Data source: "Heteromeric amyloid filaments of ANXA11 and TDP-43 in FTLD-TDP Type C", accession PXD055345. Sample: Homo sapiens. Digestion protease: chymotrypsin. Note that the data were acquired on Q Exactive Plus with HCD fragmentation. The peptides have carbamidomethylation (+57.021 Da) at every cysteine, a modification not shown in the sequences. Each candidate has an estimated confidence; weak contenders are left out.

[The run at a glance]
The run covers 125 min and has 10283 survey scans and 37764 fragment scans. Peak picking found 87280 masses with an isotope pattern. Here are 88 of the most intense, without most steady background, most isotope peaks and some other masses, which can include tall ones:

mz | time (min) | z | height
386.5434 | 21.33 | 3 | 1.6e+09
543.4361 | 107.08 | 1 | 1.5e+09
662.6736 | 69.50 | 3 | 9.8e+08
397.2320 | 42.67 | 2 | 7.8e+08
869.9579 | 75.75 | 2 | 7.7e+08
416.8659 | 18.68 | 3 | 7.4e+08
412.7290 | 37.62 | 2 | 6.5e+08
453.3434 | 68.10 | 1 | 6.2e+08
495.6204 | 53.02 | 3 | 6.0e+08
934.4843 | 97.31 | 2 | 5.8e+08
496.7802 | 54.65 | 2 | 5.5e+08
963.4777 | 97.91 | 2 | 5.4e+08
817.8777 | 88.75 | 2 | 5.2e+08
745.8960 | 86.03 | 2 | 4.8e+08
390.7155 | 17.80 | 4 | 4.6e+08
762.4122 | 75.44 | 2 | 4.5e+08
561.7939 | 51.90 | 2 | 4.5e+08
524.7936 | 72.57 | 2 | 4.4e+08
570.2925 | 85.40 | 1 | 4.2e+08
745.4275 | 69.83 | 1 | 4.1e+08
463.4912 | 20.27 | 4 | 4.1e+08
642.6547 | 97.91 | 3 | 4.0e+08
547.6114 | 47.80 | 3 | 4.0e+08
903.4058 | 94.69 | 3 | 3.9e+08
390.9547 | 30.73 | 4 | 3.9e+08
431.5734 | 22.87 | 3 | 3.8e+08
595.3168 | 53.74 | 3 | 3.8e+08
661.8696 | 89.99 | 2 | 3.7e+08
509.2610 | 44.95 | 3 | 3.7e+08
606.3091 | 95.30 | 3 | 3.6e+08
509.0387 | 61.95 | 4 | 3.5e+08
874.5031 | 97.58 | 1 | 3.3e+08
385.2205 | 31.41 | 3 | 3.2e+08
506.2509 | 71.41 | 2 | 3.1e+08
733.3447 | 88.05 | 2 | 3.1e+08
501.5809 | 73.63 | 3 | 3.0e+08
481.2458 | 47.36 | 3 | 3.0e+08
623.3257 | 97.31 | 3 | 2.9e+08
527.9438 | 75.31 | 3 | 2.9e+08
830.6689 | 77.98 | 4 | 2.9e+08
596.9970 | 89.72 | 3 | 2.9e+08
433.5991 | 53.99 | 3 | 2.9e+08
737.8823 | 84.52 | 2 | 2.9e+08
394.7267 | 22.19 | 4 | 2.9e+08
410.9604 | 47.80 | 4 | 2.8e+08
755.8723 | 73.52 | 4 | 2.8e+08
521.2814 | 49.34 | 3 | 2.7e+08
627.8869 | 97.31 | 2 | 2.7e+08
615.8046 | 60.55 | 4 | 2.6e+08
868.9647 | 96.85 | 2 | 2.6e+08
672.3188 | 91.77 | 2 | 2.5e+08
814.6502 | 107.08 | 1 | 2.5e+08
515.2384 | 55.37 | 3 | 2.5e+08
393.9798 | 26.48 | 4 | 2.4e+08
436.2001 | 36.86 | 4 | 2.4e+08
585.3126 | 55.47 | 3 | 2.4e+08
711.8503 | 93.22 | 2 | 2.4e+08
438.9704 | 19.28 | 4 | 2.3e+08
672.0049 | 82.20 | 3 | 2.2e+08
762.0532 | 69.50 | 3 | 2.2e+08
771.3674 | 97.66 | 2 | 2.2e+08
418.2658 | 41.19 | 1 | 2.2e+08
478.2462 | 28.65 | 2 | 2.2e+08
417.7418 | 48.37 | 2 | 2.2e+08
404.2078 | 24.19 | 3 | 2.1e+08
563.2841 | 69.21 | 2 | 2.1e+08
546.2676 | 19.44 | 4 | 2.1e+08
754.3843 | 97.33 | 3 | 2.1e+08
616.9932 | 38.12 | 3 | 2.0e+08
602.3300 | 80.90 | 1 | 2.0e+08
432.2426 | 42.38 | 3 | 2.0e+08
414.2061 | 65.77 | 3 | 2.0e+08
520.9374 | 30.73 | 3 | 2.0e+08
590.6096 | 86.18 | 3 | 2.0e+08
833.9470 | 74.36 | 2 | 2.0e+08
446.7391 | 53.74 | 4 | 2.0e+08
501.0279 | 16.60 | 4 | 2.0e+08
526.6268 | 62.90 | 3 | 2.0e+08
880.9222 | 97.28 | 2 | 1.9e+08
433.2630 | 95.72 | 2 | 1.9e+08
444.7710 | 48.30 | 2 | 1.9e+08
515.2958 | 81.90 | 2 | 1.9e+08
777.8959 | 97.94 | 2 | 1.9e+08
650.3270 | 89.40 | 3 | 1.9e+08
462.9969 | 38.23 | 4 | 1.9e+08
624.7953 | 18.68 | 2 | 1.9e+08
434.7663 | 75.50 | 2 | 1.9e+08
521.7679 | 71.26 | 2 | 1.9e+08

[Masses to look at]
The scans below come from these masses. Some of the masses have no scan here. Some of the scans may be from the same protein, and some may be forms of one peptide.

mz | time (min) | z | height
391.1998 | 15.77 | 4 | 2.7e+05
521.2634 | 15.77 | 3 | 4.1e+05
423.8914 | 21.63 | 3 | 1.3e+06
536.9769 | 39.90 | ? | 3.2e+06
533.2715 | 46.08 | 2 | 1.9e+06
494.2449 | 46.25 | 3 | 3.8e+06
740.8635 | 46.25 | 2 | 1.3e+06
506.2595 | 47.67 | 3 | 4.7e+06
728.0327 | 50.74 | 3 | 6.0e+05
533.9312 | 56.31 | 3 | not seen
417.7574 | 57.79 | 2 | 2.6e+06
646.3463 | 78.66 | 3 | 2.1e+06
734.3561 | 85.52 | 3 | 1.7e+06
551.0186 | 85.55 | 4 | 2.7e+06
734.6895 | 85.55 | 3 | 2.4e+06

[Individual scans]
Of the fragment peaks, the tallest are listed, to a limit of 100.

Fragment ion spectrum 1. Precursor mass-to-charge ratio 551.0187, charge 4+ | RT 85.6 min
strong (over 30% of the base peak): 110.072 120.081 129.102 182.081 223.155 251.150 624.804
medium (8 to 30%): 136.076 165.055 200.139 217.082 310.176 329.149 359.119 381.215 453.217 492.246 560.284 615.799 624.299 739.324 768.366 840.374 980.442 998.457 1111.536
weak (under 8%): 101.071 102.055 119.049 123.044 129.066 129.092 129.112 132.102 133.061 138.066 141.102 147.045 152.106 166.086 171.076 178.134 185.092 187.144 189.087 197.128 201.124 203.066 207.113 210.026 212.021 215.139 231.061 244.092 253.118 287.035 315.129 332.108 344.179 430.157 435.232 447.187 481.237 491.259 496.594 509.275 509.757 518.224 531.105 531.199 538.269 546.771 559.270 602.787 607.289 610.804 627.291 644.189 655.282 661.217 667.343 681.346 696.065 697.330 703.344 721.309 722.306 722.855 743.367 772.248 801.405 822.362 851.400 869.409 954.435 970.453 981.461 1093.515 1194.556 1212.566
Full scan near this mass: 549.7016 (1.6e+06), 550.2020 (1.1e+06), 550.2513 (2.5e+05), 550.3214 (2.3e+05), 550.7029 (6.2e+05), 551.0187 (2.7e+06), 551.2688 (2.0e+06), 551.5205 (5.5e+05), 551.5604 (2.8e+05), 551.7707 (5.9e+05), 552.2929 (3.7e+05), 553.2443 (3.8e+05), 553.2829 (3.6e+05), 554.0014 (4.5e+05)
Annotated peaks: y1 = 182.08 | y2 = 310.18 | y3 = 381.22 | y4 = 509.28 | y5 = 624.30 | y6 = 739.32 | y7 = 840.37 | b2 = 251.15 | b4 = 435.23 | b6 = 697.33 | b7 = 768.37 | b8++ = 453.22 | b9++ = 509.76 | b10++ = 560.28 | b11++ = 624.80 | b12++ = 681.35 | y4-H2O = 491.26 | y4-NH3 = 492.25 | y6-H2O = 721.31 | y6-NH3 = 722.31 | y7-H2O = 822.36 | b11-H2O++ = 615.80 | a2 = 223.16 | int(PS) = 185.09 | int(LT-CO) = 187.14 | int(TD-CO) = 189.09 | int(LT-H2O) = 197.13 | int(AK) = 200.14 | int(DD-CO) = 203.07 | int(LT) = 215.14 | int(TD) = 217.08 | int(DD) = 231.06 | int(DQ) = 244.09 | int(DQA) = 315.13 | int(TDD) = 332.11 | int(LTE) = 344.18 | int(DDQ) = 359.12 | int(DDQA) = 430.16 | int(PSFD) = 447.19 | int(HLTE) = 481.24 | int(PSFDA) = 518.22 | int(PSFDAH) = 655.28 | Imm-Q = 101.07 | Imm-E = 102.06 | Imm-H = 110.07 | Imm-F = 120.08 | Imm-Y = 136.08
Candidate peptides: {"HLPSFDAHLTELTDDQAKY": "confident, 99%"}
Source protein: S-adenosylhomocysteine hydrolase-like protein 1 (AHCYL1, O43865)

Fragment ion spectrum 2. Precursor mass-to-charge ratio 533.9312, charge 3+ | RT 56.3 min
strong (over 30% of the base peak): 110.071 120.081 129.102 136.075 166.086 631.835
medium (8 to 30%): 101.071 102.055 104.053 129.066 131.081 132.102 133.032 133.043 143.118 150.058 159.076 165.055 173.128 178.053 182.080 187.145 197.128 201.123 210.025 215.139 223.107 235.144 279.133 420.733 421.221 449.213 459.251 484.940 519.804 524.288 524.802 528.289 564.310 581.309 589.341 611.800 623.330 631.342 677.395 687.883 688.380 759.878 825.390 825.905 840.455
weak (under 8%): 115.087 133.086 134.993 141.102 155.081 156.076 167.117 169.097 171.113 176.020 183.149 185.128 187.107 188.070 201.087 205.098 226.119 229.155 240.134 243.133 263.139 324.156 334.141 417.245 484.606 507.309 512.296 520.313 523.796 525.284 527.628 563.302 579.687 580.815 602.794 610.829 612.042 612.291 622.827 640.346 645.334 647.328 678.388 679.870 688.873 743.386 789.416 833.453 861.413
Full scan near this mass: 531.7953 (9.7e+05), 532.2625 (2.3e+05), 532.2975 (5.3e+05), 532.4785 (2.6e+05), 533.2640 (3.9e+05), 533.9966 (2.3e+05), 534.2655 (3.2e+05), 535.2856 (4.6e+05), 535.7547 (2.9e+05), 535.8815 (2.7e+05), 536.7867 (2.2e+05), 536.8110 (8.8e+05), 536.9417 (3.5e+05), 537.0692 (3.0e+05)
Annotated peaks: no assignments
Candidate peptides: unknown

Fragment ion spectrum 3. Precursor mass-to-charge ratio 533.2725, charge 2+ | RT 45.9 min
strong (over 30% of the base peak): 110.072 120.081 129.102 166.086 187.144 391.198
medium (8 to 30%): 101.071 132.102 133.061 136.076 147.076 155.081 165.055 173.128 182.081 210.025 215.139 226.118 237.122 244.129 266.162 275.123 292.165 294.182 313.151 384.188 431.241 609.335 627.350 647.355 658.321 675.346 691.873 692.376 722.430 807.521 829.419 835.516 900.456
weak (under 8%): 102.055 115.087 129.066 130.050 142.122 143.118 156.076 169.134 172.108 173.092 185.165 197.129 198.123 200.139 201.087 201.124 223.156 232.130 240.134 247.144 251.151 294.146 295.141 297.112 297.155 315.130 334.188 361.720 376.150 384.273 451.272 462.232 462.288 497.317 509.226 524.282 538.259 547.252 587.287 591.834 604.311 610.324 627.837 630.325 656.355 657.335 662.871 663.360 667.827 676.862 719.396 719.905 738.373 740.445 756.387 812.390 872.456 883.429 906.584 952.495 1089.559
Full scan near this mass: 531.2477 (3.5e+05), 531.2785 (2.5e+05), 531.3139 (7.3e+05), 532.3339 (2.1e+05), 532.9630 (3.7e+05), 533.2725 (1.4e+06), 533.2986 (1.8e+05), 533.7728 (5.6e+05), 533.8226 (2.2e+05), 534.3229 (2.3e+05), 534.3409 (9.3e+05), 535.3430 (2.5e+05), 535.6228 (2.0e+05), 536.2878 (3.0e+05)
Annotated peaks: y1 = 166.09 | y2 = 237.12 | y3 = 294.15 | y4 = 391.20 | y5 = 462.23 | b2 = 292.17 | b5 = 604.31 | b6 = 675.35 | b8 = 829.42 | b9 = 900.46 | b5-NH3 = 587.29 | b6-H2O = 657.34 | b6-NH3 = 658.32 | b8-NH3 = 812.39 | b9-NH3 = 883.43 | a6 = 647.36 | a9 = 872.46 | int(APG) = 226.12 | int(PTN-H2O) = 295.14 | int(APGA) = 297.16 | int(PTN) = 313.15 | int(PTNA) = 384.19 | int(PTNAPG) = 538.26 | Imm-F = 120.08 | Imm-Y = 136.08
Candidate peptides: {"KYPTNAPGAF": "confident, 99%"}
Source protein: Synaptopodin (SYNPO, Q8N3V7)

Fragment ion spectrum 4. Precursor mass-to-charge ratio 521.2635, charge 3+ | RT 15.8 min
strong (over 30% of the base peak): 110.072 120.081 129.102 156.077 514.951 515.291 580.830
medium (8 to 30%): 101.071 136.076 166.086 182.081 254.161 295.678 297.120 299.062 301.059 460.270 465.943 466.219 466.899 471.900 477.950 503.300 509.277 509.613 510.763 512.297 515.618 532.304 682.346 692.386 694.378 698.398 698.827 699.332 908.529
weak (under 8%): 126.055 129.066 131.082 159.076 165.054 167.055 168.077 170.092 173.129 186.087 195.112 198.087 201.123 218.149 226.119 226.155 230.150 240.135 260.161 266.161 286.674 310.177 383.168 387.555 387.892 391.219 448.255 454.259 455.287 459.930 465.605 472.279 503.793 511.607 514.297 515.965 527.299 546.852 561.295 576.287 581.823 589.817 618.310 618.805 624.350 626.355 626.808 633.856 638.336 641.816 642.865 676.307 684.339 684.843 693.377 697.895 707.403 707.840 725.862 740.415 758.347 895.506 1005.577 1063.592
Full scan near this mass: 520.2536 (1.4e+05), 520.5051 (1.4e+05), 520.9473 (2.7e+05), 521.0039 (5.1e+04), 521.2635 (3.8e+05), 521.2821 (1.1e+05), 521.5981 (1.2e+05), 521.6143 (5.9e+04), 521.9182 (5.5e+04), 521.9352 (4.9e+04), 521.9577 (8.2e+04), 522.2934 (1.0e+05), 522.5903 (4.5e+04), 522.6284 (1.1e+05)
Annotated peaks: y1 = 182.08 | y2 = 310.18 | b2 = 254.16 | b3 = 391.22 | b4++ = 260.16 | b5++ = 295.68 | b9++ = 510.76 | b10++ = 576.29 | b11++ = 626.81 | b5-H2O++ = 286.67 | b12-NH3++ = 682.35 | Imm-H = 110.07 | Imm-Y = 136.08
Candidate peptides: {"RPHKATAEEMTKY": "probable, 90%"}
Source protein: Histone deacetylase 2 (HDAC2, Q92769)

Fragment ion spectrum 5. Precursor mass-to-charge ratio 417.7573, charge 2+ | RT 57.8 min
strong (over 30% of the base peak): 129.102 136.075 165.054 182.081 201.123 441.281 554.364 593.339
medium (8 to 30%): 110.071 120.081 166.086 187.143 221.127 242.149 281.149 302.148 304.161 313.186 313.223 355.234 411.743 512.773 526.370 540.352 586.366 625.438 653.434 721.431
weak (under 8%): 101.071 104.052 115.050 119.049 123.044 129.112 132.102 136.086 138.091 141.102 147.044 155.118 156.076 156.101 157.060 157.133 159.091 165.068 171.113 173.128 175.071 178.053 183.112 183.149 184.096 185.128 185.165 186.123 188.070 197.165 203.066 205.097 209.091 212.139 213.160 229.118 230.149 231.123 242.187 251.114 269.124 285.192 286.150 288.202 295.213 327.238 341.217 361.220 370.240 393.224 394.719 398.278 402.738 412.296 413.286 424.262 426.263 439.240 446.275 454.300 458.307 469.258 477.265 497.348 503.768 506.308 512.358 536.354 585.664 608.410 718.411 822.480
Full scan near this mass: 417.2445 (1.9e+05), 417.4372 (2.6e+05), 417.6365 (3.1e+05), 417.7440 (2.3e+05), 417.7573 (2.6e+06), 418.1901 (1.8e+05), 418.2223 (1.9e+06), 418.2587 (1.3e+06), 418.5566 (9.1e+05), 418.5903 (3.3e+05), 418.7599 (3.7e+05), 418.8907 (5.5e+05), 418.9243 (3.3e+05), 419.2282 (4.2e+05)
Annotated peaks: y1 = 182.08 | y2 = 281.15 | b3 = 313.22 | b4 = 370.24 | b5 = 441.28 | b6 = 554.36 | b7 = 653.43 | b2-NH3 = 183.11 | b3-H2O = 295.21 | b5-H2O++ = 212.14 | b6-H2O = 536.35 | a5 = 413.29 | a6 = 526.37 | a7 = 625.44 | int(ALG) = 242.15 | int(ALGA) = 313.19 | int(GAIV) = 341.22 | int(LGAI) = 355.23 | Imm-Y = 136.08
Candidate peptides: {"KALGAIVY": "probable, 95%"}
Source protein: S-adenosylhomocysteine hydrolase-like protein 1 (AHCYL1, O43865)

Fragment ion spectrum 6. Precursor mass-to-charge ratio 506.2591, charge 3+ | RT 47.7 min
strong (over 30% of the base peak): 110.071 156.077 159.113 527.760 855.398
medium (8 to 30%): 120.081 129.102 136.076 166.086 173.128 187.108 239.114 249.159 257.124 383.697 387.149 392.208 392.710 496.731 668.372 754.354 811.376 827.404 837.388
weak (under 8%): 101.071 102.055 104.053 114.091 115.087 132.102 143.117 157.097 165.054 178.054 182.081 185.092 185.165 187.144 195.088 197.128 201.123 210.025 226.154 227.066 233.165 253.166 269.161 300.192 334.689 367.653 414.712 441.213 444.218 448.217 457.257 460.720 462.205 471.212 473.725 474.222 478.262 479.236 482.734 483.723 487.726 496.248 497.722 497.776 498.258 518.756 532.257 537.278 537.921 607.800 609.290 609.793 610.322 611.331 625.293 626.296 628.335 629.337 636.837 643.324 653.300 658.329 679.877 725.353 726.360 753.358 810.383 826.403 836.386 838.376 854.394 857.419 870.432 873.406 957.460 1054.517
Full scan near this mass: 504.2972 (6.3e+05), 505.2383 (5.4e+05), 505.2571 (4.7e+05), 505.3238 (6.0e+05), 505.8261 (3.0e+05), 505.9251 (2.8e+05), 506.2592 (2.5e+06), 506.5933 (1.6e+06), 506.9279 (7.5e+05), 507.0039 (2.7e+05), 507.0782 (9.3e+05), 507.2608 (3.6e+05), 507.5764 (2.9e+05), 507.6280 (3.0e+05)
Annotated peaks: y1 = 132.10 | y2 = 269.16 | y6 = 668.37 | y6++ = 334.69 | y7++ = 392.21 | y8 = 870.43 | y9 = 957.46 | y9++ = 479.24 | y10 = 1054.52 | y10++ = 527.76 | y11++ = 609.29 | b2 = 187.11 | b3 = 300.19 | y1-H2O = 114.09 | y10-H2O++ = 518.76 | a2 = 159.11 | int(PSSD) = 387.15 | int(PKSSH) = 537.28 | Imm-H = 110.07 | Imm-Y = 136.08 | y11++ isotope = 609.79
Candidate peptides: {"SVLYPSSDPKSSHL": "confident, 99%"}
Source protein: Synaptopodin (SYNPO, Q8N3V7)

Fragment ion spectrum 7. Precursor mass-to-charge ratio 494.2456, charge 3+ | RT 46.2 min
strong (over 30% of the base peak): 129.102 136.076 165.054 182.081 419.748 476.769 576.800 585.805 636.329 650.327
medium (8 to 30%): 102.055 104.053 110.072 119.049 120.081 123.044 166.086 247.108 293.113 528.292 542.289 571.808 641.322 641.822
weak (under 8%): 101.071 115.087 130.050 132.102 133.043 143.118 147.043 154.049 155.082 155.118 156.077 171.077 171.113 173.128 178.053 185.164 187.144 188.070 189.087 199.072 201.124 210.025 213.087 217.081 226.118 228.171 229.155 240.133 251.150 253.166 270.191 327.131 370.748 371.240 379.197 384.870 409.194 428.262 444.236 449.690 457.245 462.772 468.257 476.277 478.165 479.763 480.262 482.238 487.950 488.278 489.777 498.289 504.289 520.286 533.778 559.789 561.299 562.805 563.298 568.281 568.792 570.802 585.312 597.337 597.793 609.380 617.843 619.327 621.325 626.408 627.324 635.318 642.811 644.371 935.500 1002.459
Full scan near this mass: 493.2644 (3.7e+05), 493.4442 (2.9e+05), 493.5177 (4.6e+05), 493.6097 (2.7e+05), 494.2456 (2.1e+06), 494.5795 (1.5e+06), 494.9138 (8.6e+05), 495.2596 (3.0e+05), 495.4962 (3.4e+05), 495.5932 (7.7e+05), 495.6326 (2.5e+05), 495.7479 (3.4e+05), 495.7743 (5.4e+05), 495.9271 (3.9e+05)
Annotated peaks: y1 = 182.08 | b2 = 270.19 | b5 = 626.41 | b7++ = 419.75 | b8++ = 476.77 | b9++ = 542.29 | b10++ = 585.81 | b11++ = 650.33 | y2-H2O = 293.11 | b2-NH3 = 253.17 | b5-NH3 = 609.38 | b8-NH3 = 935.50 | b8-NH3++ = 468.26 | b9-NH3++ = 533.78 | b10-H2O++ = 576.80 | b11-H2O++ = 641.32 | int(SI-CO) = 173.13 | int(SE-CO) = 189.09 | int(SE-H2O) = 199.07 | int(SI) = 201.12 | int(PD) = 213.09 | int(SE) = 217.08 | int(PDN) = 327.13 | Imm-E = 102.06 | Imm-M = 104.05 | Imm-Y = 136.08 | b11-H2O++ isotope = 641.82
Candidate peptides: {"LRSIRPDNMSEY": "confident, 98%"}
Source protein: Histone deacetylase 2 (HDAC2, Q92769) (or a close relative)

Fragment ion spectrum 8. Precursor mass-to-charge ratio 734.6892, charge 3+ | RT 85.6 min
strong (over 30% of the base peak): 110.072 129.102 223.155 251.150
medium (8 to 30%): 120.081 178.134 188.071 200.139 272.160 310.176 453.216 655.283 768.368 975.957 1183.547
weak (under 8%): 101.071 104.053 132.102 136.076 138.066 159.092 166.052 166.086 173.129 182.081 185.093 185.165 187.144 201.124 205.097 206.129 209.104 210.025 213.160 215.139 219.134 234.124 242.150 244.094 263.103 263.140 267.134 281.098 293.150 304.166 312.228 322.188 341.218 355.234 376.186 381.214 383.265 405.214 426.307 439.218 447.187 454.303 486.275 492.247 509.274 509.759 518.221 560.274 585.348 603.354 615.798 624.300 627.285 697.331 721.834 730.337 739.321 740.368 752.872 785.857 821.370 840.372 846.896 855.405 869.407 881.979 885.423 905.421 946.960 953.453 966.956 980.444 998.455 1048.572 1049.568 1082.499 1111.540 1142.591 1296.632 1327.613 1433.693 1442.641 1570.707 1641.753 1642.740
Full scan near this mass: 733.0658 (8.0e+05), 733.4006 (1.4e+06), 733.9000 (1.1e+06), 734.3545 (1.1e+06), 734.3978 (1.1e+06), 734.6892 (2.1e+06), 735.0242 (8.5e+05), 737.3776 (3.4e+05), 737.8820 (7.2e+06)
Annotated peaks: y1 = 182.08 | y2 = 310.18 | y3 = 381.21 | y4 = 509.27 | y5 = 624.30 | y6 = 739.32 | y7 = 840.37 | y8 = 953.45 | y9 = 1082.50 | y10 = 1183.55 | y11 = 1296.63 | y12 = 1433.69 | y13++ = 752.87 | y17++ = 975.96 | b2 = 251.15 | b6 = 697.33 | b7 = 768.37 | b8 = 905.42 | b8++ = 453.22 | b9++ = 509.76 | b15++ = 846.90 | y2-NH3 = 293.15 | y4-NH3 = 492.25 | y17-H2O++ = 966.96 | b11-H2O++ = 615.80 | a2 = 223.16 | a7 = 740.37 | int(PS) = 185.09 | int(LT-CO) = 187.14 | int(AK) = 200.14 | int(AH) = 209.10 | int(LT) = 215.14 | int(DQ) = 244.09 | int(FD) = 263.10 | int(AHL) = 322.19 | int(PSFD) = 447.19 | int(PSFDA) = 518.22 | int(PSFDAH) = 655.28 | Imm-Q = 101.07 | Imm-H = 110.07 | Imm-F = 120.08 | Imm-Y = 136.08
Candidate peptides: {"HLPSFDAHLTELTDDQAKY at M+1": "confident, 99%"}
Source protein: S-adenosylhomocysteine hydrolase-like protein 1 (AHCYL1, O43865)

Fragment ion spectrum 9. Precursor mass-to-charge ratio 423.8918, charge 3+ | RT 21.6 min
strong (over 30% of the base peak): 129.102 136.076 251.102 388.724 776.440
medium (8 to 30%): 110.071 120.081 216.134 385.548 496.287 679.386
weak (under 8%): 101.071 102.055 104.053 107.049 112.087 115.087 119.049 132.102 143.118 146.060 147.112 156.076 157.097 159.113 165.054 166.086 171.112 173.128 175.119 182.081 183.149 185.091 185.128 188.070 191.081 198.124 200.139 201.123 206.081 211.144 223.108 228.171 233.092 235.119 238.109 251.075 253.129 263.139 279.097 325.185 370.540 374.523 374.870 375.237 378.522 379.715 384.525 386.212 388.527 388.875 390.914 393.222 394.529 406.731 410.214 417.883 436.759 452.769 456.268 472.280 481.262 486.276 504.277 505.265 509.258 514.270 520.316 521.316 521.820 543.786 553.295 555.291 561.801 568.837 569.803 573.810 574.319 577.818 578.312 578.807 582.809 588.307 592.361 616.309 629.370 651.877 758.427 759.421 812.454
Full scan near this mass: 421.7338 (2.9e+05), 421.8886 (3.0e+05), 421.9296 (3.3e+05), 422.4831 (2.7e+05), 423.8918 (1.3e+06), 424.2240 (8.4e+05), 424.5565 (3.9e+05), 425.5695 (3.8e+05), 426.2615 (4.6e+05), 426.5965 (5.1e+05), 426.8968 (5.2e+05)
Annotated peaks: y1 = 166.09 | y3 = 393.22 | y4 = 521.32 | y5 = 592.36 | y6 = 679.39 | y7 = 776.44 | y7++ = 388.72 | y8++ = 452.77 | y9++ = 496.29 | y10++ = 577.82 | y10+++ = 385.55 | b2 = 279.10 | y7-H2O = 758.43 | y7-H2O++ = 379.72 | b10-H2O++ = 543.79 | a2 = 251.10 | prec-H2O+++ = 417.88 | int(PS-CO) = 157.10 | int(PS) = 185.09 | int(SK-H2O) = 198.12 | int(AK) = 200.14 | int(SK) = 216.13 | Imm-R-NH3 = 112.09 | Imm-F = 120.08 | Imm-Y = 136.08
Candidate peptides: {"DYSKPSAKRAF": "confident, 99%"}
Source protein: Cleavage stimulation factor subunit 1 (CSTF1, Q05048)

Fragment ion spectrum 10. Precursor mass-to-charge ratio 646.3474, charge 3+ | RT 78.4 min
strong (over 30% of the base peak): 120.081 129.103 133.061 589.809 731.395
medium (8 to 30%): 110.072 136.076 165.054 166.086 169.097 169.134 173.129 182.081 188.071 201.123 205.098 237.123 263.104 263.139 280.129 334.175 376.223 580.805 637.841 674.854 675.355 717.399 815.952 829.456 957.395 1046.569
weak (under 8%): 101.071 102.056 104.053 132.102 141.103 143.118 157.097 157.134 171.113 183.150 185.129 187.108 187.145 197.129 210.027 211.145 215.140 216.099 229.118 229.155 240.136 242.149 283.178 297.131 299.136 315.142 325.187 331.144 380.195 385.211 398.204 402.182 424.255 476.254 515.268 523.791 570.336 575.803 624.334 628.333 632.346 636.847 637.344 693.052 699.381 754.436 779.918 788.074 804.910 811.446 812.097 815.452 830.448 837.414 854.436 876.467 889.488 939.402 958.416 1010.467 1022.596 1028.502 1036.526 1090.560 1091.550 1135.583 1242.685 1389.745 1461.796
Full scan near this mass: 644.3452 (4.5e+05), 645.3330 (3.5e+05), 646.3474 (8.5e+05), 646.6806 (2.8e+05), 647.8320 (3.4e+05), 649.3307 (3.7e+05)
Annotated peaks: no assignments
Candidate peptides: not identified

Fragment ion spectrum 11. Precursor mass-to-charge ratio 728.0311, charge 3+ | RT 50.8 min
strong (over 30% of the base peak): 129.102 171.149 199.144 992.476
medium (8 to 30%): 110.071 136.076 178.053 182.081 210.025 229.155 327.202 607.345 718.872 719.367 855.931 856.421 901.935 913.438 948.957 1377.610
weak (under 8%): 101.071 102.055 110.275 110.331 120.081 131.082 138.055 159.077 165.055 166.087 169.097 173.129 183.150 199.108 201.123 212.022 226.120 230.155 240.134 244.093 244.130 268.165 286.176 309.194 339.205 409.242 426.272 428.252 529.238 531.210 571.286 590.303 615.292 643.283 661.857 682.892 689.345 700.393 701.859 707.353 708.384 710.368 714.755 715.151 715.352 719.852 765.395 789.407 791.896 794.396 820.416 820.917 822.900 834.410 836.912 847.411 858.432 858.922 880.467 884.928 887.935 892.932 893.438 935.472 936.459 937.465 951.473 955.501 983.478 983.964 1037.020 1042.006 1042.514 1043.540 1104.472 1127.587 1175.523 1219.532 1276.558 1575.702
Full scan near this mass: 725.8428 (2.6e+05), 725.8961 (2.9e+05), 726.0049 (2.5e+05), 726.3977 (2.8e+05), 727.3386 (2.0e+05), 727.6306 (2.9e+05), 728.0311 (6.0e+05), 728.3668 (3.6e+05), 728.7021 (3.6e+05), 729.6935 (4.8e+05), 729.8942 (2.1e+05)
Annotated peaks: y1 = 182.08 | y3 = 409.24 | y5 = 607.35 | y6 = 708.38 | y8 = 880.47 | y13++ = 661.86 | y15++ = 791.90 | y16++ = 855.93 | y17++ = 913.44 | y18++ = 948.96 | y19++ = 992.48 | y20++ = 1042.01 | b2 = 199.14 | b3 = 286.18 | b19++ = 951.47 | y14-NH3++ = 718.87 | y16-NH3++ = 847.41 | y19-H2O++ = 983.48 | y19-NH3++ = 983.96 | b3-H2O = 268.17 | b4-H2O = 339.21 | a2 = 171.15 | int(SA-CO) = 131.08 | int(SA) = 159.08 | int(TP) = 199.11 | int(AAT-H2O) = 226.12 | int(DQ) = 244.09 | int(AAT) = 244.13 | int(PTK-H2O) = 309.19 | int(PTK) = 327.20 | int(PTKV) = 426.27 | int(TPTK) = 428.25 | Imm-Q = 101.07 | Imm-E = 102.06 | Imm-Y = 136.08 | y14-NH3++ isotope = 719.37 | y20++ isotope = 1042.51
Candidate peptides: {"VVSADQEMSGRAAATTPTKVY": "confident, 99%"}
Source protein: Synaptopodin (SYNPO, Q8N3V7)

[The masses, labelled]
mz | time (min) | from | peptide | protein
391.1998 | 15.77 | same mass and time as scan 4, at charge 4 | RPHKATAEEMTKY | HDAC2
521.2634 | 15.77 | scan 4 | RPHKATAEEMTKY | HDAC2
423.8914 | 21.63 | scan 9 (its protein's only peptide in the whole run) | DYSKPSAKRAF | CSTF1 (rests on one peptide)
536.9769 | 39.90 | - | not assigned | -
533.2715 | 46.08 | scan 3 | KYPTNAPGAF | SYNPO
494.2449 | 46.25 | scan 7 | LRSIRPDNMSEY | HDAC2 (or a close relative)
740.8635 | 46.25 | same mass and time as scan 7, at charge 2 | LRSIRPDNMSEY | HDAC2 (or a close relative)
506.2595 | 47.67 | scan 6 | SVLYPSSDPKSSHL | SYNPO
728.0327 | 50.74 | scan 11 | VVSADQEMSGRAAATTPTKVY | SYNPO
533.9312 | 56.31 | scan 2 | not assigned | -
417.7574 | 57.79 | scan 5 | KALGAIVY | AHCYL1
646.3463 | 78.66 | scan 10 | not assigned | -
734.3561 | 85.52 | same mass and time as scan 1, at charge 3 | HLPSFDAHLTELTDDQAKY | AHCYL1
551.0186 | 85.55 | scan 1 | HLPSFDAHLTELTDDQAKY | AHCYL1
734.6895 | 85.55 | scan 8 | HLPSFDAHLTELTDDQAKY at M+1 | AHCYL1

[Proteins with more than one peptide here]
- Scans 1, 5 and 8: 2 peptides of S-adenosylhomocysteine hydrolase-like protein 1 (AHCYL1, O43865). These scans cover residues 331-338 and 496-514 of its 530 residues.
- Scans 3, 6 and 11: 3 peptides of Synaptopodin (SYNPO, Q8N3V7). These scans cover residues 446-466, 585-598 and 764-773 of its 929 residues.
- Scans 4 and 7: 2 peptides of Histone deacetylase 2 (HDAC2, Q92769). These scans cover residues 56-68 and 77-88 of its 488 residues. 1 of the peptides could also come from a close relative.